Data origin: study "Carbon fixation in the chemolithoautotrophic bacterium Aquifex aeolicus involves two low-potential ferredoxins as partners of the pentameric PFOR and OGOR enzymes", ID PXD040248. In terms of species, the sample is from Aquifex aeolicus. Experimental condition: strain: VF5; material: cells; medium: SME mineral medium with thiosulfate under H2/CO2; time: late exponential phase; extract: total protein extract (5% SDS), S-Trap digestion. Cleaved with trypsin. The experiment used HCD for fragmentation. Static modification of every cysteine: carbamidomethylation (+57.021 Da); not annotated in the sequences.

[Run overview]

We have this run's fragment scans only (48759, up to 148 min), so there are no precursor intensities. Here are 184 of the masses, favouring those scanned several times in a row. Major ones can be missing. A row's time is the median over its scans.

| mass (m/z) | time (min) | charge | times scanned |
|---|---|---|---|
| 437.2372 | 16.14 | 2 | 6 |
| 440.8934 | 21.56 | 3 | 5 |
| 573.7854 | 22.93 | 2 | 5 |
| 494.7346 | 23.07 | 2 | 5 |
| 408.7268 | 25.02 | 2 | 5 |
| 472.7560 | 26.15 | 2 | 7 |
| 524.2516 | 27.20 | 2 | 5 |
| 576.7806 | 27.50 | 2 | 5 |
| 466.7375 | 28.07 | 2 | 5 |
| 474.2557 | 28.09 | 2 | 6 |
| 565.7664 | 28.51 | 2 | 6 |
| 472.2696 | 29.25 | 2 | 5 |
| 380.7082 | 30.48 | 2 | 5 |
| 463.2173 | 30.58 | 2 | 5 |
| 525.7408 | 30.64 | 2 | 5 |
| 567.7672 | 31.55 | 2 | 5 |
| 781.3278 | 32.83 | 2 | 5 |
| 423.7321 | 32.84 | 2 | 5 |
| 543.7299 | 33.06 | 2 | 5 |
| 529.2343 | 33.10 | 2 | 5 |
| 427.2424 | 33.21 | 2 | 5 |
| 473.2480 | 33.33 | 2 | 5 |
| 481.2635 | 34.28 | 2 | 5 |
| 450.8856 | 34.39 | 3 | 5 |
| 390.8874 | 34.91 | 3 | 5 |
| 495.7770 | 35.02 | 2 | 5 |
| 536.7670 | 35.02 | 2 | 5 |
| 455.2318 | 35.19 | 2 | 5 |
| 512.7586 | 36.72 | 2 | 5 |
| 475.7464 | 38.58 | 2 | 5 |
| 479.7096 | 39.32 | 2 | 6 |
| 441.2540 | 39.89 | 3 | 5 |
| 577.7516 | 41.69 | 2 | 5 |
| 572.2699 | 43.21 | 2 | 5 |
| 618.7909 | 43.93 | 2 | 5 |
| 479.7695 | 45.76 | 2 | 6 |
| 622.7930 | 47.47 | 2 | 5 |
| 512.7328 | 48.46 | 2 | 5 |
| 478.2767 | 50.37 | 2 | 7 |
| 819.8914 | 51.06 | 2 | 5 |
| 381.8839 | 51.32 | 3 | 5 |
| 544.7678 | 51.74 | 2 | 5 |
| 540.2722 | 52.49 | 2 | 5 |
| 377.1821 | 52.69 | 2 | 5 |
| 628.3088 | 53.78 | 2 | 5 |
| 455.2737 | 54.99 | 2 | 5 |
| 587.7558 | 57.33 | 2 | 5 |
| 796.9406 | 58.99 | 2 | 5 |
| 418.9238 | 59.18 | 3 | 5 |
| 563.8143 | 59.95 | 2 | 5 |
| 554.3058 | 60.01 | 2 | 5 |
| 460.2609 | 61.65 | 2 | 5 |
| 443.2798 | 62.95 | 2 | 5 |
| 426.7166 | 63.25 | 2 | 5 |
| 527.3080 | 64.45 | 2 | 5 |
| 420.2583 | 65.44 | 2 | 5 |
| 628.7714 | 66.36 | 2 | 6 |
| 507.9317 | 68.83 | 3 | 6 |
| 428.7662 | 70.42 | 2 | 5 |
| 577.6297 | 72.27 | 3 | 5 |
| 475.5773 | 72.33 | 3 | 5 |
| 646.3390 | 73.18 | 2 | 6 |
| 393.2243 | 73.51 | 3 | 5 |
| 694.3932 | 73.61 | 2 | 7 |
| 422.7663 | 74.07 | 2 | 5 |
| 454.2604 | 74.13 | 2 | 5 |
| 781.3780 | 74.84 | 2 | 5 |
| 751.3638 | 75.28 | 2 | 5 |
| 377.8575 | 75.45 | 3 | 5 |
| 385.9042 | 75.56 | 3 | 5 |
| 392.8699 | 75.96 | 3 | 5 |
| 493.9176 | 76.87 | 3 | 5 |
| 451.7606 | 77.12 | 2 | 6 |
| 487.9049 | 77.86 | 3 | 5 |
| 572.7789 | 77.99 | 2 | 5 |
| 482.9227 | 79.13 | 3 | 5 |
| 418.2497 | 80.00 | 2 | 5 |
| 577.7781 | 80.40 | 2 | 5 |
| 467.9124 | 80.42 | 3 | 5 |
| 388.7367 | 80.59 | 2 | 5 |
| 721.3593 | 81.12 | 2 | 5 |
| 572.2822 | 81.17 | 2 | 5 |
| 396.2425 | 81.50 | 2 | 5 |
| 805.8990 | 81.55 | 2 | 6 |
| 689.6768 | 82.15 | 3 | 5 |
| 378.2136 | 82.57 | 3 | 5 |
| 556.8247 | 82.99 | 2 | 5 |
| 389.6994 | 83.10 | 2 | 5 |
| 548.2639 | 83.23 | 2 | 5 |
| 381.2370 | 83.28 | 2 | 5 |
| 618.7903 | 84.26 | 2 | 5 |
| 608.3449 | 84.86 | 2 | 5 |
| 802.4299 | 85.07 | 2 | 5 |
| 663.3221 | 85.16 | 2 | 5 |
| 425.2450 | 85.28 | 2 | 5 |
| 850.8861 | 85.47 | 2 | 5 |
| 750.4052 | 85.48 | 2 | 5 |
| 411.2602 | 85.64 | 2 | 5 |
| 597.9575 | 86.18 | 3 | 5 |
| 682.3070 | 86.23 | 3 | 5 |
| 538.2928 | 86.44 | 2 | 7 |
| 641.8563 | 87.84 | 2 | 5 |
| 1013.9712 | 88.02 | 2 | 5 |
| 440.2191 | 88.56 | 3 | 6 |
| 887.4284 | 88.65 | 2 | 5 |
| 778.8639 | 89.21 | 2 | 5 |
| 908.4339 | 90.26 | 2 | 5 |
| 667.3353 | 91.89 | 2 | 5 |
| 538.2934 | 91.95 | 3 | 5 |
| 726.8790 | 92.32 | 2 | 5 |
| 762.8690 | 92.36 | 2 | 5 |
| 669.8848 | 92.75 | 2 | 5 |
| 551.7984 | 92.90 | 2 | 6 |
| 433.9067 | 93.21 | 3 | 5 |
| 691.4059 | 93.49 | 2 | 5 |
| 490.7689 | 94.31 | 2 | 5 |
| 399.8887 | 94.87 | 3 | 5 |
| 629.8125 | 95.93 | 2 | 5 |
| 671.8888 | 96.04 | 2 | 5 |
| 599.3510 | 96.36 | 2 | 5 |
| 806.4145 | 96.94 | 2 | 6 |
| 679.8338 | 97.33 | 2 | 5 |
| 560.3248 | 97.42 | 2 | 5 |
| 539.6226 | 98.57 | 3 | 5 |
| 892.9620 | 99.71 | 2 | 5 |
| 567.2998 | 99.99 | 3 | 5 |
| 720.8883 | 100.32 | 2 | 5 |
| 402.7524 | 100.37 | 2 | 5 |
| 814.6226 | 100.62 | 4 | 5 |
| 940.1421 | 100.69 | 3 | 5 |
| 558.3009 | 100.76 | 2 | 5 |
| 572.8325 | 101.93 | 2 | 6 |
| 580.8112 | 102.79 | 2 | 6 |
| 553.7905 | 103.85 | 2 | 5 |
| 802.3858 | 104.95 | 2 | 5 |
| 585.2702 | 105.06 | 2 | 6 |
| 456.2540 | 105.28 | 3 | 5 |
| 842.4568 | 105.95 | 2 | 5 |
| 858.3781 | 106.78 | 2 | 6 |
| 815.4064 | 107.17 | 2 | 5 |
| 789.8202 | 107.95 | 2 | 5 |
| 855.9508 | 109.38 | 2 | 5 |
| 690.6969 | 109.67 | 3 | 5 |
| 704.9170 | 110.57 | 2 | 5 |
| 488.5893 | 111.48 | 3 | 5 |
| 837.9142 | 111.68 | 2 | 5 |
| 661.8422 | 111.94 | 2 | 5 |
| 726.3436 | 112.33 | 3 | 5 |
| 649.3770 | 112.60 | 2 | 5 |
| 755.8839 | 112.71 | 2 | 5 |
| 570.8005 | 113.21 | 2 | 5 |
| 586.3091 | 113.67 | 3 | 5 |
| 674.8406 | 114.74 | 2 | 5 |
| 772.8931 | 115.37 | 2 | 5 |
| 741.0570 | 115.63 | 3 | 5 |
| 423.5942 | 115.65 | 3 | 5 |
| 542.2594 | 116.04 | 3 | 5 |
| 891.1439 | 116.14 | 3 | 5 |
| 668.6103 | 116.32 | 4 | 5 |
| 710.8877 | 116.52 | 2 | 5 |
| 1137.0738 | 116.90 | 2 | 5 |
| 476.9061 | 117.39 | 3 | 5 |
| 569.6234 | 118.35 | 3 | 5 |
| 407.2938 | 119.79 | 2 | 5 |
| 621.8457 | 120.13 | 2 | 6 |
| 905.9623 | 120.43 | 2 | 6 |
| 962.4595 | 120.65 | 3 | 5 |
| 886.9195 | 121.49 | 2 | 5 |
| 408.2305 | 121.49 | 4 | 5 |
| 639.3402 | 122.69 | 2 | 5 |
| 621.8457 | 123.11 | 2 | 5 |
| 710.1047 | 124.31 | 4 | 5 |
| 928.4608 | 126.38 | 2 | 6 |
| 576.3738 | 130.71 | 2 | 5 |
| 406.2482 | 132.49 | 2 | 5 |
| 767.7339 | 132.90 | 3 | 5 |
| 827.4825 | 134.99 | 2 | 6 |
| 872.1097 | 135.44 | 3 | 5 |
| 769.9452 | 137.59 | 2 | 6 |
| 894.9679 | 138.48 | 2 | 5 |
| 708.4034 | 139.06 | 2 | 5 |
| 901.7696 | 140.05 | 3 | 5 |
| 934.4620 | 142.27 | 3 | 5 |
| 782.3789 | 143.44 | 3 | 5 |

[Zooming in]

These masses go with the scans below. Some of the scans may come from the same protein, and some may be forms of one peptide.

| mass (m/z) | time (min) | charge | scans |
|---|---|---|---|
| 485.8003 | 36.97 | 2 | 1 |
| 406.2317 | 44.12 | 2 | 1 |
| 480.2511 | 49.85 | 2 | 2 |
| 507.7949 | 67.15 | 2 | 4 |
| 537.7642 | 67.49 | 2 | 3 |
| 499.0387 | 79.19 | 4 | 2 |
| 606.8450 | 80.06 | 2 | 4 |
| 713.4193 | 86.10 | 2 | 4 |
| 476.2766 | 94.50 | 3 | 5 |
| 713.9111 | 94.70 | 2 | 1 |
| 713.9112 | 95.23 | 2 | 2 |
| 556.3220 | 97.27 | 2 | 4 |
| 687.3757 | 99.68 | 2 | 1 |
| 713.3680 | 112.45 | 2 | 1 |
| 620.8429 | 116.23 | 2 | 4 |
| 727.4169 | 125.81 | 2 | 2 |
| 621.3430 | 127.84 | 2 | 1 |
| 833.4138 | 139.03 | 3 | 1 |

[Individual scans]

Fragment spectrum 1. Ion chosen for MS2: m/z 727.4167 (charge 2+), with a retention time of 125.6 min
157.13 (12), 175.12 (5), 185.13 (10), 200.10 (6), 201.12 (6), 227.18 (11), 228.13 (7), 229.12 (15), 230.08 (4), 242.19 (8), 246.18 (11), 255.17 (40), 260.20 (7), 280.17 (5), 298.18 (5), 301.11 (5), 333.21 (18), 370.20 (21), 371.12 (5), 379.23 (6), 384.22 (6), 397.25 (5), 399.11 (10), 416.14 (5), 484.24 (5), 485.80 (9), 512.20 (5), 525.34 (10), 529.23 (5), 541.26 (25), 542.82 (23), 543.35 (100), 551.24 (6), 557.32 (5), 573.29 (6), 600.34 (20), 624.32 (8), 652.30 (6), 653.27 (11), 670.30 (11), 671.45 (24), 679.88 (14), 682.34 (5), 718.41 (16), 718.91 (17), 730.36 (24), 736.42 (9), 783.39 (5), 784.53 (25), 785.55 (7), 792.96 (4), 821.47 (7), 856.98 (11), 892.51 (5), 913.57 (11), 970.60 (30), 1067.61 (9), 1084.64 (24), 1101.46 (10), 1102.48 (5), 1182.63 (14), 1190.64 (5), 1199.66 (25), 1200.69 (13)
Ranking:
#1 (fo)-LLDNGELKPLSVK 80%
#2 something unlisted 20%
Protein: Co-chaperonin GroES (groES, O67942), if the peptide is right
Fragment assignments: 246.18 [y2]; 333.21 [y3]; 543.35 [y5]; 671.45 [y6]; 784.53 [y7]; 913.57 [y8]; 970.60 [y9]; 485.80 [y9 2+]; 1084.64 [y10]; 542.82 [y10 2+]; 1199.66 [y11]; 600.34 [y11 2+]; 255.17 [b2]; 370.20 [b3]; 484.24 [b4]; 541.26 [b5]; 670.30 [b6]; 783.39 [b7]; 525.34 [y5-H2O]; 1067.61 [y10-NH3]; 1182.63 [y11-NH3]; 652.30 [b6-H2O]; 653.27 [b6-NH3]; 1190.64 [b11-H2O]; 227.18 [a2]; 718.41 [prec-H2O 2+]; 201.12 [internal LS]; 229.12 [internal LD]; 230.08 [internal DN]; 242.19 [internal LK]; 280.17 [internal PLS-H2O]; 298.18 [internal PLS]; 301.11 [internal NGE]; 397.25 [internal PLSV]; 416.14 [internal DNGE]; 718.91 [prec-H2O 2+ isotope]

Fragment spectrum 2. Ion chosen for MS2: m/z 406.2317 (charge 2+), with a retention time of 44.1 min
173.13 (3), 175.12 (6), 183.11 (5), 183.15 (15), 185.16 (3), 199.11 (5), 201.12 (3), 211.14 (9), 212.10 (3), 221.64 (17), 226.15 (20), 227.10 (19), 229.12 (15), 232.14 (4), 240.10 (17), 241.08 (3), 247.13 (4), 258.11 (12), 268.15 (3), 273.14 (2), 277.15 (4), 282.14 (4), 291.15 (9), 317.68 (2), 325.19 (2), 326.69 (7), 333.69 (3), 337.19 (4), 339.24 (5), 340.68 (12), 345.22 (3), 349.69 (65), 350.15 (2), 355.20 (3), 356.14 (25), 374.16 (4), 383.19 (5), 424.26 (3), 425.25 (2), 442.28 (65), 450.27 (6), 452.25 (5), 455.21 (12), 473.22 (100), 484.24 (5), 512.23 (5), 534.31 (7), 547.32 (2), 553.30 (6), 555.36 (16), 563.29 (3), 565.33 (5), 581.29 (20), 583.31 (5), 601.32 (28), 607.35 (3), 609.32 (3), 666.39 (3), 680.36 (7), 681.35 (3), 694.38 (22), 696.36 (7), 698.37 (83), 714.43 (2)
Ranking:
#1 LPKPEEV 99%
Protein: NADH-quinone oxidoreductase subunit I 2 (nuoI2, O67386)
Fragment assignments: 247.13 [y2]; 473.22 [y4]; 601.32 [y5]; 698.37 [y6]; 349.69 [y6 2+]; 211.14 [b2]; 339.24 [b3]; 565.33 [b5]; 694.38 [b6]; 229.12 [y2-H2O]; 455.21 [y4-H2O]; 583.31 [y5-H2O]; 680.36 [y6-H2O]; 340.68 [y6-H2O 2+]; 547.32 [b5-H2O]; 183.15 [a2]; 666.39 [a6]; 199.11 [internal PE-CO]; 226.15 [internal PK]; 227.10 [internal PE]; 337.19 [internal KPE-H2O]; 355.20 [internal KPE]; 356.14 [internal PEE]; 452.25 [internal PKPE]; 484.24 [internal KPEE]; 581.29 [internal PKPEE]

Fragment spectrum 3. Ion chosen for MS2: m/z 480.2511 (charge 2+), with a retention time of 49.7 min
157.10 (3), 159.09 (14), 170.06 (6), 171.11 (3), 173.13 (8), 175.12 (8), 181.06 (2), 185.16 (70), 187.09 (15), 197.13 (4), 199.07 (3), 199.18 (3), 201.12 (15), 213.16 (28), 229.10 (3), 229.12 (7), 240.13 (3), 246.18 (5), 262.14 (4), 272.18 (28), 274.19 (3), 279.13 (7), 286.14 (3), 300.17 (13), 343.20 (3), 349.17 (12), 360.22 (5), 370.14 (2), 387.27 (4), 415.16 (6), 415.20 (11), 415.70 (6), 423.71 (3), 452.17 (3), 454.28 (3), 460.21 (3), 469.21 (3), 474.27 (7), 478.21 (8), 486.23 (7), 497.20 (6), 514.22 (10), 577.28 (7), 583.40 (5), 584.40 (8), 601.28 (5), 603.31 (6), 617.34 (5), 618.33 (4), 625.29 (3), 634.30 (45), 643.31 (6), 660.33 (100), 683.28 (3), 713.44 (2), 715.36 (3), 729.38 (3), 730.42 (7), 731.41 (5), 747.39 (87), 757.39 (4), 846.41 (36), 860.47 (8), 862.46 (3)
Ranking:
#1 LWGENNVK 99%
Protein: NADH-quinone oxidoreductase subunit I 2 (nuoI2, O67386)
Fragment assignments: 246.18 [y2]; 360.22 [y3]; 474.27 [y4]; 603.31 [y5]; 660.33 [y6]; 846.41 [y7]; 423.71 [y7 2+]; 300.17 [b2]; 486.23 [b4]; 343.20 [y3-NH3]; 643.31 [y6-NH3]; 272.18 [a2]; 415.16 [internal GENN]; 159.09 [W immonium]
Probable second peptide in the scan: VIIGVESDK (2+, m/z 480.27): 213.16 [b2]; 262.14 [y2]; 349.17 [y3]; 478.21 [y4]; 577.28 [y5]; 634.30 [y6]; 747.39 [y7]

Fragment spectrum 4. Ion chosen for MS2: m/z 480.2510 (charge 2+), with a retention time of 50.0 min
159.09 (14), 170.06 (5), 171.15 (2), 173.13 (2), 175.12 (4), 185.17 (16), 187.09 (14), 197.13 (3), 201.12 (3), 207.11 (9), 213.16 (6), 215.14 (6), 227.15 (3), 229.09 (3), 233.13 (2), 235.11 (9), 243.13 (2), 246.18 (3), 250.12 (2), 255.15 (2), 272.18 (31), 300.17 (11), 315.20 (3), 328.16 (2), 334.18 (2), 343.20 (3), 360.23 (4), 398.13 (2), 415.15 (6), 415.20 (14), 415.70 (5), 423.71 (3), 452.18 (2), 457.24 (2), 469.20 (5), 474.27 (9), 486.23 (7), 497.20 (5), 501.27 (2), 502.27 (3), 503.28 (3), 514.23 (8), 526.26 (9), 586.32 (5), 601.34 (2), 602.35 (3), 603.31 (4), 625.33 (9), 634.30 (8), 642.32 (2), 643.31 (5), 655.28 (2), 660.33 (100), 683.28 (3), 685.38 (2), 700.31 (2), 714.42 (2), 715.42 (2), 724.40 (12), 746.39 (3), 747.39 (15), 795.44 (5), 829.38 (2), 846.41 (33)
Same precursor as scan 3 and at about the same time. Recurring here: scan 3's b4, y2, y3, y4, y5, y6, y7 and y7 2+.
Ranking:
#1 LWGENNVK 99%
Protein: NADH-quinone oxidoreductase subunit I 2 (nuoI2, O67386)
Fragment assignments: 246.18 [y2]; 360.23 [y3]; 474.27 [y4]; 603.31 [y5]; 660.33 [y6]; 846.41 [y7]; 423.71 [y7 2+]; 300.17 [b2]; 486.23 [b4]; 343.20 [y3-NH3]; 457.24 [y4-NH3]; 642.32 [y6-H2O]; 643.31 [y6-NH3]; 829.38 [y7-NH3]; 415.20 [y7-NH3 2+]; 272.18 [a2]; 229.09 [internal NN]; 328.16 [internal NNV]; 415.15 [internal GENN]; 159.09 [W immonium]

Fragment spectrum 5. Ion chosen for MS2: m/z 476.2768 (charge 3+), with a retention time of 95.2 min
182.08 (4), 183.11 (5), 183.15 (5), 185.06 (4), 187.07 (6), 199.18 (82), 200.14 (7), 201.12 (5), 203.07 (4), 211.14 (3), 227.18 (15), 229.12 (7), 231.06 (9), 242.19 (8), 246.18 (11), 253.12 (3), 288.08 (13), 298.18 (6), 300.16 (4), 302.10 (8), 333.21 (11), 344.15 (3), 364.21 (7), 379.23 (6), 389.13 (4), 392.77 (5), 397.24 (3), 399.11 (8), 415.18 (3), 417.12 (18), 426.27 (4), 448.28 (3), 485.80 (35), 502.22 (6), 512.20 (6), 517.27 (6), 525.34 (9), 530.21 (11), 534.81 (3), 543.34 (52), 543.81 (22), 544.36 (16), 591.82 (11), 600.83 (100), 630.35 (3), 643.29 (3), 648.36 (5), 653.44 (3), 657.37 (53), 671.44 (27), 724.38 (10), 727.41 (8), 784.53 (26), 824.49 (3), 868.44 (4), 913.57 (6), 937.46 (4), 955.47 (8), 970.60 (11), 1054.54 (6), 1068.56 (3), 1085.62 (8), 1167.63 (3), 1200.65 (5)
Ranking:
#1 LLDN(deam)GELKPLSVK 99%
Protein: Co-chaperonin GroES (groES, O67942)
Fragment assignments: 246.18 [y2]; 333.21 [y3]; 543.34 [y5]; 671.44 [y6]; 784.53 [y7]; 392.77 [y7 2+]; 913.57 [y8]; 970.60 [y9]; 485.80 [y9 2+]; 1085.62 [y10]; 1200.65 [y11]; 600.83 [y11 2+]; 657.37 [y12 2+]; 227.18 [b2]; 643.29 [b6]; 525.34 [y5-H2O]; 653.44 [y6-H2O]; 448.28 [y8-H2O 2+]; 591.82 [y11-H2O 2+]; 648.36 [y12-H2O 2+]; 199.18 [a2]; 183.11 [internal LS-H2O]; 183.15 [internal PL-CO]; 187.07 [internal GE]; 201.12 [internal LS]; 203.07 [internal DN(deam)-CO]; 211.14 [internal PL]; 229.12 [internal LD]; 231.06 [internal DN(deam)]; 242.19 [internal LK]; 288.08 [internal DN(deam)G]; 298.18 [internal PLS]; 300.16 [internal GEL]; 302.10 [internal N(deam)GE]; 344.15 [internal LDN(deam)]; 397.24 [internal PLSV]; 415.18 [internal N(deam)GEL]; 417.12 [internal DN(deam)GE]; 426.27 [internal KPLS]

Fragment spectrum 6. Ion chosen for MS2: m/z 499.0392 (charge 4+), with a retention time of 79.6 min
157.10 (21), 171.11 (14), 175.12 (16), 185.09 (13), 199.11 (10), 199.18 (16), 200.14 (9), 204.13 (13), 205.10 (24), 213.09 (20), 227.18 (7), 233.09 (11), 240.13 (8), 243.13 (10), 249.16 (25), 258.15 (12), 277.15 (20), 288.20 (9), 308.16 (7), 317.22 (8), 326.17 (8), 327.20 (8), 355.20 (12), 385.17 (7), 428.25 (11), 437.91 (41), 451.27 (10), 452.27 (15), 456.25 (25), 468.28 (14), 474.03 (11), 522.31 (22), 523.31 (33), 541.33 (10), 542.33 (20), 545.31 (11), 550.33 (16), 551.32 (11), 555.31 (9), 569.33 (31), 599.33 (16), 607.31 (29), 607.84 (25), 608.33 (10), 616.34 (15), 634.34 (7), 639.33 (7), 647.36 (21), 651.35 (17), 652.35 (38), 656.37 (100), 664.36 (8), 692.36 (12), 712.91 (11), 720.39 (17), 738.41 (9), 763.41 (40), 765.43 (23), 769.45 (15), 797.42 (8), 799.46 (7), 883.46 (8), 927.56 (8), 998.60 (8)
Ranking:
#1 TPSGIIIPDTAKEKPQLGK 99%
Protein: Co-chaperonin GroES (groES, O67942)
Fragment assignments: 204.13 [y2]; 317.22 [y3]; 542.33 [y5]; 799.46 [y7]; 927.56 [y8]; 998.60 [y9]; 550.33 [y10 2+]; 607.84 [y11 2+]; 656.37 [y12 2+]; 437.91 [y12 3+]; 712.91 [y13 2+]; 769.45 [y14 2+]; 199.11 [b2]; 456.25 [b5]; 569.33 [b6]; 428.25 [y4-NH3]; 327.20 [y6-NH3 2+]; 599.33 [y11-NH3 2+]; 647.36 [y12-H2O 2+]; 551.32 [b6-H2O]; 171.11 [a2]; 258.15 [a3]; 157.10 [internal PS-CO]; 185.09 [internal PS]; 199.18 [internal II-CO]; 200.14 [internal AK]; 213.09 [internal PD]; 227.18 [internal II]; 326.17 [internal IPD]; 355.20 [internal EKP]; 385.17 [internal PDTA]; 468.28 [internal PSGII]

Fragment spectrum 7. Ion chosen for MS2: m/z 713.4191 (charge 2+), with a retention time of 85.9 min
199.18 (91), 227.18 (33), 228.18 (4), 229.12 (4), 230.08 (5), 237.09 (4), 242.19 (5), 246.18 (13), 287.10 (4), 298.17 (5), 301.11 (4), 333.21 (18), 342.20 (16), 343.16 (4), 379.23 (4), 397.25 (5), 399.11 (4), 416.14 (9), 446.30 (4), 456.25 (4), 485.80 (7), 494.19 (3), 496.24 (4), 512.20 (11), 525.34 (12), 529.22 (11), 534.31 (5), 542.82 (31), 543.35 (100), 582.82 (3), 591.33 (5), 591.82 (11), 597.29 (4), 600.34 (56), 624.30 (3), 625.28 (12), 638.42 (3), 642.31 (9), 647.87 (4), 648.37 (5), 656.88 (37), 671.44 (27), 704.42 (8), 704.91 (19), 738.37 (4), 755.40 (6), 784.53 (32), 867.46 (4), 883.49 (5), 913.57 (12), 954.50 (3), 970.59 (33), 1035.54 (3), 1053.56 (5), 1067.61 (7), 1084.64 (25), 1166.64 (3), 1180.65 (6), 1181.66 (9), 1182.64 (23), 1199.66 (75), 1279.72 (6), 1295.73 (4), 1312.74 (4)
Against scan 5, this peptide measures about 0.98 Da lighter. Shared peaks include scan 5's y2, y3, y5, y6, y7, y8, y9 and y9 2+. Moved by the same mass, divided by the ion's charge: scan 5's b6 to 642.31, y10 to 1084.64, y11 to 1199.66, y11 2+ to 600.34, y12 2+ to 656.88.
Ranking:
#1 LLDNGELKPLSVK 99%
Protein: Co-chaperonin GroES (groES, O67942)
Fragment assignments: 246.18 [y2]; 333.21 [y3]; 446.30 [y4]; 543.35 [y5]; 671.44 [y6]; 784.53 [y7]; 913.57 [y8]; 970.59 [y9]; 485.80 [y9 2+]; 1084.64 [y10]; 542.82 [y10 2+]; 1199.66 [y11]; 600.34 [y11 2+]; 1312.74 [y12]; 656.88 [y12 2+]; 227.18 [b2]; 342.20 [b3]; 456.25 [b4]; 642.31 [b6]; 755.40 [b7]; 883.49 [b8]; 1180.65 [b11]; 1279.72 [b12]; 525.34 [y5-H2O]; 1067.61 [y10-NH3]; 534.31 [y10-NH3 2+]; 1181.66 [y11-H2O]; 1182.64 [y11-NH3]; 591.33 [y11-H2O 2+]; 591.82 [y11-NH3 2+]; 1295.73 [y12-NH3]; 647.87 [y12-H2O 2+]; 648.37 [y12-NH3 2+]; 496.24 [b5-NH3]; 624.30 [b6-H2O]; 625.28 [b6-NH3]; 738.37 [b7-NH3]; 199.18 [a2]; 704.42 [prec-H2O 2+]; 704.91 [prec-NH3 2+]; 229.12 [internal LD]; 230.08 [internal DN]; 242.19 [internal LK]; 287.10 [internal DNG]; 298.17 [internal PLS]; 301.11 [internal NGE]; 343.16 [internal LDN]; 397.25 [internal PLSV]; 416.14 [internal DNGE]

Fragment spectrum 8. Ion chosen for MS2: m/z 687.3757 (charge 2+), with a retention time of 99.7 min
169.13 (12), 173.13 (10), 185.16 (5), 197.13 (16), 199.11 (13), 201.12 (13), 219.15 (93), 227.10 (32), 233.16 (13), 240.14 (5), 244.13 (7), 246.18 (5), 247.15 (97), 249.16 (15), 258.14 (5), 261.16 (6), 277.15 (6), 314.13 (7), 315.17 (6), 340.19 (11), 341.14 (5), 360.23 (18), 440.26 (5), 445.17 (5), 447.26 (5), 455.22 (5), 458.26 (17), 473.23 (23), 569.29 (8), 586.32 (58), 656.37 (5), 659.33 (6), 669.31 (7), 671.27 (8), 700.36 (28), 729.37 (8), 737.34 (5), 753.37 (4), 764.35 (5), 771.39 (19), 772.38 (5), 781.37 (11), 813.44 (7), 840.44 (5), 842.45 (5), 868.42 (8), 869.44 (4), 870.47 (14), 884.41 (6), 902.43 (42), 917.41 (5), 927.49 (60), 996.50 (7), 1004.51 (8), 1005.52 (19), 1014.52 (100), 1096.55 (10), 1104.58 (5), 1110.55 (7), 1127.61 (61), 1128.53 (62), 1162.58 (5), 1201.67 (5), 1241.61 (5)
Ranking:
#1 VFLSGGLNPENVK 99%
Protein: N-(5'-phosphoribosyl)anthranilate isomerase (trpF, O67853)
Fragment assignments: 246.18 [y2]; 586.32 [y5]; 700.36 [y6]; 813.44 [y7]; 870.47 [y8]; 927.49 [y9]; 1127.61 [y11]; 247.15 [b2]; 360.23 [b3]; 447.26 [b4]; 1014.52 [b10]; 569.29 [y5-NH3]; 656.37 [b7-H2O]; 996.50 [b10-H2O]; 1110.55 [b11-H2O]; 219.15 [a2]; 173.13 [internal LS-CO]; 199.11 [internal PE-CO]; 201.12 [internal LS]; 227.10 [internal PE]; 233.16 [internal FL-CO]; 240.14 [internal LSG-H2O]; 258.14 [internal LSG]; 261.16 [internal FL]; 315.17 [internal LSGG]; 341.14 [internal NPE]

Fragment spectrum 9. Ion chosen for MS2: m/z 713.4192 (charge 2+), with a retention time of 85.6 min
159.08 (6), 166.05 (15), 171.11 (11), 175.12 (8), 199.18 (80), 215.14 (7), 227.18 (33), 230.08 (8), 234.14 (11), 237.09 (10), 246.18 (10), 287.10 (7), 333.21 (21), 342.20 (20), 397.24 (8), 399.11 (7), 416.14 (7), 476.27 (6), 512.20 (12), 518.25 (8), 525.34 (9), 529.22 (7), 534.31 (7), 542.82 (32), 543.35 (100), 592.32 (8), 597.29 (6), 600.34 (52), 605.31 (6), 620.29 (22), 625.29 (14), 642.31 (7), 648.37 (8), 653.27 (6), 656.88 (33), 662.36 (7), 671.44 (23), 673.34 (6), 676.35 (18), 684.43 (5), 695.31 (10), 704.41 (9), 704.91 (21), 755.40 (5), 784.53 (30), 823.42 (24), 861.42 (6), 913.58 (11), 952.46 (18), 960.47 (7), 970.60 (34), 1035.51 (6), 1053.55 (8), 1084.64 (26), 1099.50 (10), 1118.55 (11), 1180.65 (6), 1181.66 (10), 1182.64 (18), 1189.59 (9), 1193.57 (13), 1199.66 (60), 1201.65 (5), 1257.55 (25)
The same precursor as scan 7 and at about the same time. Recurring here: that scan's y7, y8, y9, y10, y10 2+, y11, y11 2+ and y12 2+.
Ranking:
#1 LLDNGELKPLSVK 99%
Protein: Co-chaperonin GroES (groES, O67942)
Fragment assignments: 246.18 [y2]; 333.21 [y3]; 543.35 [y5]; 671.44 [y6]; 784.53 [y7]; 913.58 [y8]; 970.60 [y9]; 1084.64 [y10]; 542.82 [y10 2+]; 1199.66 [y11]; 600.34 [y11 2+]; 656.88 [y12 2+]; 227.18 [b2]; 342.20 [b3]; 642.31 [b6]; 755.40 [b7]; 1180.65 [b11]; 525.34 [y5-H2O]; 534.31 [y10-NH3 2+]; 1181.66 [y11-H2O]; 1182.64 [y11-NH3]; 648.37 [y12-NH3 2+]; 625.29 [b6-NH3]; 199.18 [a2]; 704.41 [prec-H2O 2+]; 704.91 [prec-NH3 2+]; 230.08 [internal DN]; 287.10 [internal DNG]; 397.24 [internal PLSV]; 416.14 [internal DNGE]
Probable second peptide in the scan: AVGTM(ox)EFAEEISK (2+, m/z 714.34): 171.11 [b2]; 234.14 [y2]; 476.27 [y4]; 605.31 [y5]; 676.35 [y6]; 823.42 [y7]; 952.46 [y8]; 1099.50 [y9]

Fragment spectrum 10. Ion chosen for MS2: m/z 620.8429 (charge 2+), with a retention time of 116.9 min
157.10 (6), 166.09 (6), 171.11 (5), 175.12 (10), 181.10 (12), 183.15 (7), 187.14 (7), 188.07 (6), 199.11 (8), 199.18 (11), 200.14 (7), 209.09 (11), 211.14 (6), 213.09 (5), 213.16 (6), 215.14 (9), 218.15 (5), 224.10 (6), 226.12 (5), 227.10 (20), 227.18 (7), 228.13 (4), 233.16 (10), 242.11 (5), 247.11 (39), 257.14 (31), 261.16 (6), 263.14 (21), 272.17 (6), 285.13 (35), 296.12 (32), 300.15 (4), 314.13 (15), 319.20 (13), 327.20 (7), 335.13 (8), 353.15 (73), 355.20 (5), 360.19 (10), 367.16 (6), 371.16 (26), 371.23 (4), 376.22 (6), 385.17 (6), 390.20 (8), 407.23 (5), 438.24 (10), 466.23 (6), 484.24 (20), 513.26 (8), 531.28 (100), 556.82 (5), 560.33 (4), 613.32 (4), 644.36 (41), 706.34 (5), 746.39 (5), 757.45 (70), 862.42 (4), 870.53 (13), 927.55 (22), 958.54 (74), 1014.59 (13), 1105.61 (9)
Ranking:
#1 (fo)-TPSGIIIPDTAK 90%
Protein: Co-chaperonin GroES (groES, O67942)
Fragment assignments: 218.15 [y2]; 319.20 [y3]; 531.28 [y5]; 644.36 [y6]; 757.45 [y7]; 870.53 [y8]; 927.55 [y9]; 1014.59 [y10]; 227.10 [b2]; 314.13 [b3]; 371.16 [b4]; 484.24 [b5]; 200.14 [y2-H2O]; 513.26 [y5-H2O]; 209.09 [b2-H2O]; 296.12 [b3-H2O]; 353.15 [b4-H2O]; 466.23 [b5-H2O]; 199.11 [a2]; 171.11 [internal GI]; 183.15 [internal IP-CO]; 199.18 [internal II-CO]; 211.14 [internal IP]; 213.09 [internal PD]; 224.10 [internal PSG-H2O]; 227.18 [internal II]; 242.11 [internal PSG]; 355.20 [internal PSGI]; 371.23 [internal SGII]; 385.17 [internal PDTA]

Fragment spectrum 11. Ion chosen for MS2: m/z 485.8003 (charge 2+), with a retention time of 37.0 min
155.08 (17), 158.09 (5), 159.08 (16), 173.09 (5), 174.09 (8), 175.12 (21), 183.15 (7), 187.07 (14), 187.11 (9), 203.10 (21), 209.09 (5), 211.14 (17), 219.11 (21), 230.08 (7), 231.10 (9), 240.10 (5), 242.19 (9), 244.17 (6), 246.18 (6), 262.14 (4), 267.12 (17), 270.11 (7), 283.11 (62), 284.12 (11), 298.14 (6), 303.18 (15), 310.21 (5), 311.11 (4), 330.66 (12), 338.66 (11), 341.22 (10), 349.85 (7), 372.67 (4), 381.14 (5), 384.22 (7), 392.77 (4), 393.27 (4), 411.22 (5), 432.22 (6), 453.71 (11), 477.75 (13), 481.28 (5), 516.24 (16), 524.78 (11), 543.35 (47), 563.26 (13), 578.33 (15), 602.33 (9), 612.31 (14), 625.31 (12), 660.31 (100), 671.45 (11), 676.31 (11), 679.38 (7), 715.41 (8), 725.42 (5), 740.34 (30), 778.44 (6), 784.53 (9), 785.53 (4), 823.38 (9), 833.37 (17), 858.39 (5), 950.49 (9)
Against scan 7, this peptide measures about 455.24 Da lighter. Shared peaks include that scan's y2, y5, y6 and y7. Shifted by that mass: that scan's b6 to 187.07 (b2 here), b11 to 725.42 (b7 here).
Ranking:
#1 GELKPLSVK 60%
#2 something unlisted 40%
Protein: Co-chaperonin GroES (groES, O67942), if the peptide is right
Fragment assignments: 246.18 [y2]; 543.35 [y5]; 671.45 [y6]; 784.53 [y7]; 392.77 [y7 2+]; 187.07 [b2]; 725.42 [b7]; 411.22 [b4-NH3]; 159.08 [a2]

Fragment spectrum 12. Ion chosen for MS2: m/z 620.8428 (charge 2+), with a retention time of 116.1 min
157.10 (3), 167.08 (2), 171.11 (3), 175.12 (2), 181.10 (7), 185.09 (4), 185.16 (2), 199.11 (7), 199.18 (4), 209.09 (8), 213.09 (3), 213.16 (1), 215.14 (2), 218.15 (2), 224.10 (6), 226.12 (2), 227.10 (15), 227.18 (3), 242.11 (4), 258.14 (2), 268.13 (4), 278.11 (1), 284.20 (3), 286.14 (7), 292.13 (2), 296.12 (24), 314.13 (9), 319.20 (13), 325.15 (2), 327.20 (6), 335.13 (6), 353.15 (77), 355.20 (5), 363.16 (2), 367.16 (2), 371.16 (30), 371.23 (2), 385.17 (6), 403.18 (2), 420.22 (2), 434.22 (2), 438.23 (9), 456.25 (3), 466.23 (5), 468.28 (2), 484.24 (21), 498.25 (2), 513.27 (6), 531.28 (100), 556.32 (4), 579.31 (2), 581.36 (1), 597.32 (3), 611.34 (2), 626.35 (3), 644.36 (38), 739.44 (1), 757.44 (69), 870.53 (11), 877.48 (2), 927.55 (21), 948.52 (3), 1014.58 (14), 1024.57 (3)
Same precursor as scan 10. Recurring here: scan 10's y2, y3, y5, y6, y7, y8, y9 and y10.
Ranking:
#1 (fo)-TPSGIIIPDTAK 90%
Protein: Co-chaperonin GroES (groES, O67942)
Fragment assignments: 218.15 [y2]; 319.20 [y3]; 434.22 [y4]; 531.28 [y5]; 644.36 [y6]; 757.44 [y7]; 870.53 [y8]; 927.55 [y9]; 1014.58 [y10]; 556.32 [y11 2+]; 227.10 [b2]; 314.13 [b3]; 371.16 [b4]; 484.24 [b5]; 597.32 [b6]; 513.27 [y5-H2O]; 626.35 [y6-H2O]; 739.44 [y7-H2O]; 209.09 [b2-H2O]; 296.12 [b3-H2O]; 353.15 [b4-H2O]; 466.23 [b5-H2O]; 579.31 [b6-H2O]; 199.11 [a2]; 286.14 [a3]; 456.25 [a5]; 157.10 [internal PS-CO]; 167.08 [internal PS-H2O]; 171.11 [internal GI]; 185.09 [internal PS]; 199.18 [internal II-CO]; 213.09 [internal PD]; 224.10 [internal PSG-H2O]; 227.18 [internal II]; 242.11 [internal PSG]; 258.14 [internal SGI]; 284.20 [internal GII]; 355.20 [internal PSGI]; 371.23 [internal SGII]; 385.17 [internal PDTA]; 468.28 [internal PSGII]; 581.36 [internal PSGIII]

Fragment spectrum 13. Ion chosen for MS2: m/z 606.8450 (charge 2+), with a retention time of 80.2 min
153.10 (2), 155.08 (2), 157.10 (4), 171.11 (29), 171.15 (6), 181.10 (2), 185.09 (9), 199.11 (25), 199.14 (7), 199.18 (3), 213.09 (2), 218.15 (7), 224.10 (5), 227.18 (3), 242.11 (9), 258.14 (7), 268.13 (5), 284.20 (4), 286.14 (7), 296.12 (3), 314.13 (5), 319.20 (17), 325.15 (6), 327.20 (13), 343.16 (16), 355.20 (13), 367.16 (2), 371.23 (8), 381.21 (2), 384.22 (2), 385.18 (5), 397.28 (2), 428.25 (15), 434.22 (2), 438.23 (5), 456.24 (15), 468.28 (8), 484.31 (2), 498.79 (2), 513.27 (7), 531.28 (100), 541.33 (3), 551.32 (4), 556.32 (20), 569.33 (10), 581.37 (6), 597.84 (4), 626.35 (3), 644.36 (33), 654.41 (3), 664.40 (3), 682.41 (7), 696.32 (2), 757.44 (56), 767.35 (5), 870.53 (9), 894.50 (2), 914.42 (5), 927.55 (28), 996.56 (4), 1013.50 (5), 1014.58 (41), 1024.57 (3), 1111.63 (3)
Against scan 12, this peptide measures about 28.00 Da lighter. The peaks in common include scan 12's y4, y5, y6, y7, y8, y9, y10 and y11 2+. Moved by the same mass: scan 12's b2 to 199.11, b3 to 286.14, b4 to 343.16, b5 to 456.24, b6 to 569.33.
Ranking:
#1 TPSGIIIPDTAK 99%
Protein: Co-chaperonin GroES (groES, O67942)
Fragment assignments: 218.15 [y2]; 319.20 [y3]; 434.22 [y4]; 531.28 [y5]; 644.36 [y6]; 757.44 [y7]; 870.53 [y8]; 927.55 [y9]; 1014.58 [y10]; 1111.63 [y11]; 556.32 [y11 2+]; 199.11 [b2]; 286.14 [b3]; 343.16 [b4]; 456.24 [b5]; 569.33 [b6]; 682.41 [b7]; 894.50 [b9]; 513.27 [y5-H2O]; 626.35 [y6-H2O]; 996.56 [y10-H2O]; 498.79 [y10-H2O 2+]; 181.10 [b2-H2O]; 268.13 [b3-H2O]; 325.15 [b4-H2O]; 438.23 [b5-H2O]; 551.32 [b6-H2O]; 664.40 [b7-H2O]; 171.11 [a2]; 258.14 [a3]; 428.25 [a5]; 654.41 [a7]; 597.84 [prec-H2O 2+]; 157.10 [internal PS-CO]; 185.09 [internal PS]; 199.18 [internal II-CO]; 213.09 [internal PD]; 224.10 [internal PSG-H2O]; 227.18 [internal II]; 242.11 [internal PSG]; 284.20 [internal GII]; 296.12 [internal PDT-H2O]; 314.13 [internal PDT]; 355.20 [internal PSGI]; 371.23 [internal SGII]; 397.28 [internal GIII]; 468.28 [internal PSGII]; 581.37 [internal PSGIII]

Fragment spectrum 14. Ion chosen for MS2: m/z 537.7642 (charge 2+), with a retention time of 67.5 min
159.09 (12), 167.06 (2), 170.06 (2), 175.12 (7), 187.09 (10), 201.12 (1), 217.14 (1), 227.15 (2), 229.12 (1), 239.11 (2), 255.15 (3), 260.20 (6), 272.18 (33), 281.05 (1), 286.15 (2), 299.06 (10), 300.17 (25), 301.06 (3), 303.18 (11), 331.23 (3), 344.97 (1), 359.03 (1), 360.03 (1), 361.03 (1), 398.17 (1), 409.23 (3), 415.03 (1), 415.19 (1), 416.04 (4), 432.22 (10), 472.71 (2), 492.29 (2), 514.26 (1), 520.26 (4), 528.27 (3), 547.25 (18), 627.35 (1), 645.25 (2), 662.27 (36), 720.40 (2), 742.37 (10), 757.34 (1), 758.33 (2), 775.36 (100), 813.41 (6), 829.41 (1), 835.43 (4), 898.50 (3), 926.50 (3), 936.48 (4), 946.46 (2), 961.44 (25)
Ranking:
#1 IWIDDEQR 99%
Protein: NADH-quinone oxidoreductase subunit I 2 (nuoI2, O67386)
Fragment assignments: 175.12 [y1]; 303.18 [y2]; 432.22 [y3]; 547.25 [y4]; 662.27 [y5]; 775.36 [y6]; 961.44 [y7]; 300.17 [b2]; 286.15 [y2-NH3]; 415.19 [y3-NH3]; 645.25 [y5-NH3]; 757.34 [y6-H2O]; 758.33 [y6-NH3]; 472.71 [y7-NH3 2+]; 272.18 [a2]; 201.12 [internal ID-CO]; 229.12 [internal ID]; 159.09 [W immonium]

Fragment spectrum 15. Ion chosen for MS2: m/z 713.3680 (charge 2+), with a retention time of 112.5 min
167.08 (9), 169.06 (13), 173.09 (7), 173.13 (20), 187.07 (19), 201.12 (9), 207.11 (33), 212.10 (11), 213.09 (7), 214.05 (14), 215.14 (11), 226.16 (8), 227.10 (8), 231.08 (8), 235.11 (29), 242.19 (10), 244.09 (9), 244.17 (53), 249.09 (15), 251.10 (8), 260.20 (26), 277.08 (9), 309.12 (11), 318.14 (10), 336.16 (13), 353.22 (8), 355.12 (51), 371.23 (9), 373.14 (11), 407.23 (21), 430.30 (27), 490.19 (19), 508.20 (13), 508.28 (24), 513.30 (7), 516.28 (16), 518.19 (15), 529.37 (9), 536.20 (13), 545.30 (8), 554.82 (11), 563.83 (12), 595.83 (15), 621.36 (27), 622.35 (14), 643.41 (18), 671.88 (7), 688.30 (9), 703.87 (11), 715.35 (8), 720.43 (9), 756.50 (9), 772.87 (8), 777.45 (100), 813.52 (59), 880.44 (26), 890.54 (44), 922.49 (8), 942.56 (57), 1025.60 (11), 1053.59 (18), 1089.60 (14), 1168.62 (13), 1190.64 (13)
Ranking:
#1 EGADYIGVITYPK 99%
Protein: N-(5'-phosphoribosyl)anthranilate isomerase (trpF, O67853)
Fragment assignments: 244.17 [y2]; 407.23 [y3]; 508.28 [y4]; 621.36 [y5]; 720.43 [y6]; 777.45 [y7]; 890.54 [y8]; 1053.59 [y9]; 1168.62 [y10]; 187.07 [b2]; 373.14 [b4]; 536.20 [b5]; 226.16 [y2-H2O]; 169.06 [b2-H2O]; 355.12 [b4-H2O]; 518.19 [b5-H2O]; 688.30 [b7-H2O]; 508.20 [a5]; 244.09 [internal GAD]; 371.23 [internal GVIT]
Probable second peptide in the scan: YATM(ox)EGLNVGLIK (2+, m/z 712.88): 235.11 [b2]; 260.20 [y2]; 336.16 [b3]; 430.30 [y4]; 529.37 [y5]; 756.50 [y7]; 813.52 [y8]; 942.56 [y9]; 1089.60 [y10]

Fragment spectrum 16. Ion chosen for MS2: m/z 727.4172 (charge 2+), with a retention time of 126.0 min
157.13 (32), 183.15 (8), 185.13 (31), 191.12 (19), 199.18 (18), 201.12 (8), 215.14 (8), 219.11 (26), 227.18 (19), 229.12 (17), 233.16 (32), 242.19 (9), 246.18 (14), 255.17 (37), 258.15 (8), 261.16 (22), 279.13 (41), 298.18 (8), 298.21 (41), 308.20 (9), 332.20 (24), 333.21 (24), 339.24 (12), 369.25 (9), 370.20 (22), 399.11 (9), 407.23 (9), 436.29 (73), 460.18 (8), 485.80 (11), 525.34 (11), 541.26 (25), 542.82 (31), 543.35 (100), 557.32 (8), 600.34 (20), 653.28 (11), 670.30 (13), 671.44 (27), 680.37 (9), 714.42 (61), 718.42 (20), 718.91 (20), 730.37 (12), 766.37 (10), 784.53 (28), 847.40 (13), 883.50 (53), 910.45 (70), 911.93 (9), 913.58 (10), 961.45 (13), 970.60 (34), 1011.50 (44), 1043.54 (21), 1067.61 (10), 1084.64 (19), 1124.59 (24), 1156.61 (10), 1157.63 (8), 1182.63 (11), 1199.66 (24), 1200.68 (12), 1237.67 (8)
Compared with scan 9, this peptide measures about 28.00 Da heavier. The peaks in common include scan 9's y6, y7, y8, y9, y10, y10 2+, y11 and y11 2+. Shifted by that mass: scan 9's b2 to 255.17, b3 to 370.20, b6 to 670.30.
Ranking:
#1 (fo)-LLDNGELKPLSVK 85%
#2 something unlisted 15%
Protein: Co-chaperonin GroES (groES, O67942)
Fragment assignments: 246.18 [y2]; 333.21 [y3]; 543.35 [y5]; 671.44 [y6]; 784.53 [y7]; 913.58 [y8]; 970.60 [y9]; 485.80 [y9 2+]; 1084.64 [y10]; 542.82 [y10 2+]; 1199.66 [y11]; 600.34 [y11 2+]; 255.17 [b2]; 370.20 [b3]; 541.26 [b5]; 670.30 [b6]; 525.34 [y5-H2O]; 1067.61 [y10-NH3]; 653.28 [b6-NH3]; 766.37 [b7-NH3]; 227.18 [a2]; 718.42 [prec-H2O 2+]; 718.91 [prec-NH3 2+]; 298.18 [internal PLS]; 339.24 [internal LKP]

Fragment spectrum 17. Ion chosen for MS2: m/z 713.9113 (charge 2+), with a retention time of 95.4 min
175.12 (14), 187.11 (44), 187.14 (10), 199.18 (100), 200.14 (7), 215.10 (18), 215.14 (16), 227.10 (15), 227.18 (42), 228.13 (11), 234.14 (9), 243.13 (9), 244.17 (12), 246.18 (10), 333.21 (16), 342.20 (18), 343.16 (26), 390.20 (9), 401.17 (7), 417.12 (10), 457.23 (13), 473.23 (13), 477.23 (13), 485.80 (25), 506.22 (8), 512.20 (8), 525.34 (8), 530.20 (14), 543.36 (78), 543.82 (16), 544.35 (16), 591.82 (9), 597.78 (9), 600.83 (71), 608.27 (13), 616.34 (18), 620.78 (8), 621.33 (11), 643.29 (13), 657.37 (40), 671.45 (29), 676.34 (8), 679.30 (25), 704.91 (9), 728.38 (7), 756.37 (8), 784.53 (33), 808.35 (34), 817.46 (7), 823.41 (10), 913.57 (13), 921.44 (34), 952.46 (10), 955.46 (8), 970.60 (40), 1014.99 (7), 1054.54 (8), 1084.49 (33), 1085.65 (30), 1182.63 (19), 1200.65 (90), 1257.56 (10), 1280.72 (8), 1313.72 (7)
Same neutral mass as scan 5, at another charge and at about the same time. The peaks in common include that scan's y6, y7, y8, y9, y9 2+, y11, y11 2+ and y12 2+.
Ranking:
#1 LLDN(deam)GELKPLSVK 99%
Protein: Co-chaperonin GroES (groES, O67942)
Fragment assignments: 246.18 [y2]; 333.21 [y3]; 671.45 [y6]; 784.53 [y7]; 913.57 [y8]; 970.60 [y9]; 485.80 [y9 2+]; 1200.65 [y11]; 600.83 [y11 2+]; 1313.72 [y12]; 657.37 [y12 2+]; 227.18 [b2]; 342.20 [b3]; 457.23 [b4]; 643.29 [b6]; 756.37 [b7]; 1280.72 [b12]; 525.34 [y5-H2O]; 1182.63 [y11-H2O]; 591.82 [y11-H2O 2+]; 199.18 [a2]; 704.91 [prec-H2O 2+]; 187.11 [internal SV]; 215.14 [internal EL-CO]; 243.13 [internal EL]; 417.12 [internal DN(deam)GE]

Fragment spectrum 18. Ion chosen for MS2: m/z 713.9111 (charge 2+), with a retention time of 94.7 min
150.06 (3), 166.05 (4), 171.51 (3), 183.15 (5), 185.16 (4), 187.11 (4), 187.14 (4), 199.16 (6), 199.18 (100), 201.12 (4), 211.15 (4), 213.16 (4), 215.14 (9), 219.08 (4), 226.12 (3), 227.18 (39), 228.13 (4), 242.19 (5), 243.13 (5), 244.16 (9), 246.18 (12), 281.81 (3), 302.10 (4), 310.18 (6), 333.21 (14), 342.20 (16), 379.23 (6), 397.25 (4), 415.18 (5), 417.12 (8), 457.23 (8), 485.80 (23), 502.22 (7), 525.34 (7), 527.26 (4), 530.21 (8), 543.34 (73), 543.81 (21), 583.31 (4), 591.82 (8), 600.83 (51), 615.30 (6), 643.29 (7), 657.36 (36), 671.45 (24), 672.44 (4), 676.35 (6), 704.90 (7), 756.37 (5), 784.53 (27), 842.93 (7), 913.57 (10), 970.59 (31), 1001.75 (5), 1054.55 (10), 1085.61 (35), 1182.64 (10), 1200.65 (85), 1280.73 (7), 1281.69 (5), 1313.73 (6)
The same precursor as scan 17. Shared peaks include that scan's y7, y8, y9, y9 2+, y11, y11 2+, y12 and y12 2+.
Ranking:
#1 LLDN(deam)GELKPLSVK 99%
Protein: Co-chaperonin GroES (groES, O67942)
Fragment assignments: 246.18 [y2]; 333.21 [y3]; 543.34 [y5]; 671.45 [y6]; 784.53 [y7]; 913.57 [y8]; 970.59 [y9]; 485.80 [y9 2+]; 1200.65 [y11]; 600.83 [y11 2+]; 1313.73 [y12]; 657.36 [y12 2+]; 227.18 [b2]; 342.20 [b3]; 457.23 [b4]; 643.29 [b6]; 756.37 [b7]; 525.34 [y5-H2O]; 1182.64 [y11-H2O]; 591.82 [y11-H2O 2+]; 199.18 [a2]; 704.90 [prec-H2O 2+]; 183.15 [internal PL-CO]; 187.11 [internal SV]; 201.12 [internal LS]; 211.15 [internal PL]; 215.14 [internal EL-CO]; 242.19 [internal LK]; 243.13 [internal EL]; 302.10 [internal N(deam)GE]; 397.25 [internal PLSV]; 415.18 [internal N(deam)GEL]; 417.12 [internal DN(deam)GE]

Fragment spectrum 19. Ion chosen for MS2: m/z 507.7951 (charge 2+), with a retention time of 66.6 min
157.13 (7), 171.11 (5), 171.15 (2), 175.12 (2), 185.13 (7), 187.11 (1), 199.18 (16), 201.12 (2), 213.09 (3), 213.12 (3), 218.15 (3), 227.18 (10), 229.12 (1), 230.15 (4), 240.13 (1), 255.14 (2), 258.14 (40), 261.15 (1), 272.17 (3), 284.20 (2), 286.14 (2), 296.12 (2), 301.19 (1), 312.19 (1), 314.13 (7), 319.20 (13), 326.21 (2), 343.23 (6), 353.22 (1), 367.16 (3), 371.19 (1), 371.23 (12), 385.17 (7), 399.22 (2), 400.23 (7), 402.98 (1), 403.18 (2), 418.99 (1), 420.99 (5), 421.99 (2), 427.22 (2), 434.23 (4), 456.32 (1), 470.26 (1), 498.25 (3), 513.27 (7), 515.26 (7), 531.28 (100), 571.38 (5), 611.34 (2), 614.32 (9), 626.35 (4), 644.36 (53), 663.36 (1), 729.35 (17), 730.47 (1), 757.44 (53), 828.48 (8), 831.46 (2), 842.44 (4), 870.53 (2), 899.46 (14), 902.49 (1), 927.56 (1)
Compared with scan 13, this peptide measures about 198.10 Da lighter. The peaks in common include that scan's y2, y3, y4, y5, y6, y7 and y8. Moved by the same mass: that scan's b5 to 258.14 (b3 here), b6 to 371.23 (b4 here).
Ranking:
#1 SGIIIPDTAK 99%
Protein: Co-chaperonin GroES (groES, O67942)
Fragment assignments: 218.15 [y2]; 319.20 [y3]; 434.23 [y4]; 531.28 [y5]; 644.36 [y6]; 757.44 [y7]; 870.53 [y8]; 258.14 [b3]; 371.23 [b4]; 201.12 [y2-NH3]; 301.19 [y3-H2O]; 513.27 [y5-H2O]; 626.35 [y6-H2O]; 240.13 [b3-H2O]; 353.22 [b4-H2O]; 230.15 [a3]; 343.23 [a4]; 171.11 [internal GI]; 199.18 [internal II-CO]; 213.09 [internal PD]; 227.18 [internal II]; 284.20 [internal GII]; 296.12 [internal PDT-H2O]; 314.13 [internal PDT]; 385.17 [internal PDTA]; 427.22 [internal IPDT]

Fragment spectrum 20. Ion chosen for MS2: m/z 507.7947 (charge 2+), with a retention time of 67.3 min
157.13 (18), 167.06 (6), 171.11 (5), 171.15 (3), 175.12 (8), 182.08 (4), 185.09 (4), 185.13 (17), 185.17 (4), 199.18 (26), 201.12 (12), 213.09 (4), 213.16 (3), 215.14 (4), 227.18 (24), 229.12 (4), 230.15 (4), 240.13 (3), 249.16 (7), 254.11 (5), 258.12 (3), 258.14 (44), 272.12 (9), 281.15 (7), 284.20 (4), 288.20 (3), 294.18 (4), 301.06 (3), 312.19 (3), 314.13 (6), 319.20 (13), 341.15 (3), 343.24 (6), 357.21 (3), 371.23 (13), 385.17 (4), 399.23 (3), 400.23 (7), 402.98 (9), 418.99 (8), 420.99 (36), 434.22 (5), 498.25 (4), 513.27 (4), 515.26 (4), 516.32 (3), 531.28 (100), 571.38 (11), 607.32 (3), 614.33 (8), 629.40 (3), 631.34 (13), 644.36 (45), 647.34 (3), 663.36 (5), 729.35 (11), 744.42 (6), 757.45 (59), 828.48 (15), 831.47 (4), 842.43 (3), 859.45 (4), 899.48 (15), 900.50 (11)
The same precursor as scan 19. Shared peaks include that scan's b3, b4, y3, y4, y5, y6 and y7.
Ranking:
#1 SGIIIPDTAK 99%
Protein: Co-chaperonin GroES (groES, O67942)
Fragment assignments: 319.20 [y3]; 434.22 [y4]; 531.28 [y5]; 644.36 [y6]; 757.45 [y7]; 258.14 [b3]; 371.23 [b4]; 201.12 [y2-NH3]; 513.27 [y5-H2O]; 240.13 [b3-H2O]; 230.15 [a3]; 343.24 [a4]; 171.11 [internal GI]; 185.09 [internal PD-CO]; 199.18 [internal II-CO]; 213.09 [internal PD]; 227.18 [internal II]; 284.20 [internal GII]; 314.13 [internal PDT]; 385.17 [internal PDTA]

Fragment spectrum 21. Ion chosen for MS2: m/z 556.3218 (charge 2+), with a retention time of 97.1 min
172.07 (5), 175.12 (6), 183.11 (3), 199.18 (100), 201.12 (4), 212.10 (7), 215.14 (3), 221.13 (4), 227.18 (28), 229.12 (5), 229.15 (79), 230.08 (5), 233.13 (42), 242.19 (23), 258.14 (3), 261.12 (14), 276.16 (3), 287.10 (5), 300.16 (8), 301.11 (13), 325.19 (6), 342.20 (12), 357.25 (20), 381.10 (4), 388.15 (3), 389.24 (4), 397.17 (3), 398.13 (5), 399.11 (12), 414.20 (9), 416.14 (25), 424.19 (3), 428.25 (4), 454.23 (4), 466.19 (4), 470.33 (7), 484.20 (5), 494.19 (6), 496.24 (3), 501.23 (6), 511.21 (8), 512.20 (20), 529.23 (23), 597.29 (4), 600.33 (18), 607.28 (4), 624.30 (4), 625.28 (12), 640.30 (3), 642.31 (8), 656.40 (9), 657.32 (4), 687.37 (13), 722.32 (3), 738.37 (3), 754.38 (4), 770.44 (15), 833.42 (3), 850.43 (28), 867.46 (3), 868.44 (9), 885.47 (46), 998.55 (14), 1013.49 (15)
Against scan 7, this peptide measures about 314.19 Da lighter. Recurring here: that scan's b2, b3 and b6. Shifted by that mass: that scan's y5 to 229.15 (y2 here), y6 to 357.25 (y3 here), y7 to 470.33 (y4 here), y9 to 656.40 (y6 here), y10 to 770.44 (y7 here).
Ranking:
#1 LLDNGELKPL 99%
Protein: Co-chaperonin GroES (groES, O67942)
Fragment assignments: 229.15 [y2]; 357.25 [y3]; 470.33 [y4]; 656.40 [y6]; 770.44 [y7]; 885.47 [y8]; 998.55 [y9]; 227.18 [b2]; 342.20 [b3]; 642.31 [b6]; 867.46 [y8-H2O]; 868.44 [y8-NH3]; 496.24 [b5-NH3]; 624.30 [b6-H2O]; 625.28 [b6-NH3]; 738.37 [b7-NH3]; 199.18 [a2]; 172.07 [internal NG]; 230.08 [internal DN]; 242.19 [internal LK]; 287.10 [internal DNG]; 300.16 [internal GEL]; 301.11 [internal NGE]; 414.20 [internal NGEL]; 416.14 [internal DNGE]; 428.25 [internal GELK]

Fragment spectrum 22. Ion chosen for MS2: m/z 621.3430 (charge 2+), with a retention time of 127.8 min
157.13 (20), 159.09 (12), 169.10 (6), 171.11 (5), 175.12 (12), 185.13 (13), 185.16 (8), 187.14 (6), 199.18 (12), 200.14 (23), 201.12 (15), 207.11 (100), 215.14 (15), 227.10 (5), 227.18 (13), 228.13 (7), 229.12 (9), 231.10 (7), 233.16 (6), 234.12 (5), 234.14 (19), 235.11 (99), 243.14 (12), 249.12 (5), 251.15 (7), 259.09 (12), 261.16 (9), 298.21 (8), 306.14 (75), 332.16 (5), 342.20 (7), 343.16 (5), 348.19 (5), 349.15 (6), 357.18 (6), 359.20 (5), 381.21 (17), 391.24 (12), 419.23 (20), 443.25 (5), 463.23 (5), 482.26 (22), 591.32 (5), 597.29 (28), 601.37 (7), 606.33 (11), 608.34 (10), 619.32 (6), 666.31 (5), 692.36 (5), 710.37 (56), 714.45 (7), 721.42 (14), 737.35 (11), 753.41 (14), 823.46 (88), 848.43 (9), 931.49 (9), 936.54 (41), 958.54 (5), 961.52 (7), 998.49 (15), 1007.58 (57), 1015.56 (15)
Ranking:
#1 AYAILLDTFSK 99%
Protein: N-(5'-phosphoribosyl)anthranilate isomerase (trpF, O67853)
Fragment assignments: 234.14 [y2]; 381.21 [y3]; 482.26 [y4]; 597.29 [y5]; 710.37 [y6]; 823.46 [y7]; 936.54 [y8]; 1007.58 [y9]; 235.11 [b2]; 306.14 [b3]; 419.23 [b4]; 692.36 [y6-H2O]; 207.11 [a2]; 391.24 [a4]; 157.13 [internal AI-CO]; 185.13 [internal AI]; 199.18 [internal IL-CO]; 201.12 [internal LD-CO]; 227.18 [internal IL]; 229.12 [internal LD]; 249.12 [internal TF]; 298.21 [internal AIL]; 342.20 [internal LLD]; 348.19 [internal YAI]; 443.25 [internal LLDT]

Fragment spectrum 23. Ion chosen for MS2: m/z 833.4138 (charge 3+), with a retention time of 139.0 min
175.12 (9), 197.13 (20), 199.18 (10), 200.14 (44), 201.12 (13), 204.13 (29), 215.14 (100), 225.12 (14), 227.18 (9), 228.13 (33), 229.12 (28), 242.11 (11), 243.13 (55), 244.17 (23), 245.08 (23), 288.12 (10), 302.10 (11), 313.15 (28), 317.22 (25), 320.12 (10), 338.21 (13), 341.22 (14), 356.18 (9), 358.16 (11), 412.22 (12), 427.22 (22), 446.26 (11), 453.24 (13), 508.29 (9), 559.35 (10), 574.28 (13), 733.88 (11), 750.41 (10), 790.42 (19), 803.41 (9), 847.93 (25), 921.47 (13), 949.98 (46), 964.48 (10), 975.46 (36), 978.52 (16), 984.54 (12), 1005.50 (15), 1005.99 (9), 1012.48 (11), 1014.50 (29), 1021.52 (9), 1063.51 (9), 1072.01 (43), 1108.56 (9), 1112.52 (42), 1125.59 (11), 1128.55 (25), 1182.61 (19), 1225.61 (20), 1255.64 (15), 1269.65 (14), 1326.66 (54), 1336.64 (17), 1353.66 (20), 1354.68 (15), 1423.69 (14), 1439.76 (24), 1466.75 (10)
Ranking:
#1 ELLDEGFDLIQLHGDEDIELGK 99%
Protein: N-(5'-phosphoribosyl)anthranilate isomerase (trpF, O67853)
Fragment assignments: 204.13 [y2]; 317.22 [y3]; 446.26 [y4]; 559.35 [y5]; 803.41 [y7]; 975.46 [y9]; 1112.52 [y10]; 1225.61 [y11]; 1353.66 [y12]; 1466.75 [y13]; 733.88 [y13 2+]; 790.42 [y14 2+]; 847.93 [y15 2+]; 921.47 [y16 2+]; 949.98 [y17 2+]; 1014.50 [y18 2+]; 1072.01 [y19 2+]; 1128.55 [y20 2+]; 243.13 [b2]; 1336.64 [y12-NH3]; 1005.50 [y18-H2O 2+]; 1005.99 [y18-NH3 2+]; 1063.51 [y19-NH3 2+]; 225.12 [b2-H2O]; 338.21 [b3-H2O]; 453.24 [b4-H2O]; 215.14 [a2]; 199.18 [internal LL-CO]; 201.12 [internal LD-CO]; 227.18 [internal LL]; 229.12 [internal LD]; 245.08 [internal DE]; 302.10 [internal DEG]; 320.12 [internal GFD]; 358.16 [internal LDE]

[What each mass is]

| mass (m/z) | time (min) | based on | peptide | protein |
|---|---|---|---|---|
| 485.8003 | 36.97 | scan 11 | GELKPLSVK (uncertain) | groES, if the peptide is right |
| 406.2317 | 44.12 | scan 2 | LPKPEEV | nuoI2 |
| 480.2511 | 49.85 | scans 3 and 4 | LWGENNVK | nuoI2 |
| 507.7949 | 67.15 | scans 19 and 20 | SGIIIPDTAK | groES |
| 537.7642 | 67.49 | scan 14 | IWIDDEQR | nuoI2 |
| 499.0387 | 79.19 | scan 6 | TPSGIIIPDTAKEKPQLGK | groES |
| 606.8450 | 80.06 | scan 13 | TPSGIIIPDTAK | groES |
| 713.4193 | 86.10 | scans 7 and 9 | LLDNGELKPLSVK | groES |
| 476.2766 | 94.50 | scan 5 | LLDN(deam)GELKPLSVK | groES |
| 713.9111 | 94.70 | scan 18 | LLDN(deam)GELKPLSVK | groES |
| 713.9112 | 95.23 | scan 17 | LLDN(deam)GELKPLSVK | groES |
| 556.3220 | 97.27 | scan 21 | LLDNGELKPL | groES |
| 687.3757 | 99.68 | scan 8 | VFLSGGLNPENVK | trpF |
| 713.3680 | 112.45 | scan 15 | EGADYIGVITYPK | trpF |
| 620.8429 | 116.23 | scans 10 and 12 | (fo)-TPSGIIIPDTAK | groES |
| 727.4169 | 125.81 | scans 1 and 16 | (fo)-LLDNGELKPLSVK | groES |
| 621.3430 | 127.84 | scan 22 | AYAILLDTFSK | trpF |
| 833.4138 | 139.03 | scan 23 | ELLDEGFDLIQLHGDEDIELGK | trpF |

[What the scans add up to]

- Scans 2, 3, 4 and 14: 3 peptides of NADH-quinone oxidoreductase subunit I 2 (nuoI2, O67386). These scans cover residues 184-191 and 194-208 of its 208 residues.
- Scans 5, 6, 7, 9, 10, 12, 13, 16, 17, 18, 19, 20 and 21: 5 peptides of Co-chaperonin GroES (groES, O67942). These scans cover residues 22-40 and 49-61 of its 122 residues. Scans 1 and 11 may belong here too.
- Scans 8, 15, 22 and 23: 4 peptides of N-(5'-phosphoribosyl)anthranilate isomerase (trpF, O67853). These scans cover residues 21-33, 71-92, 118-128 and 153-165 of its 204 residues.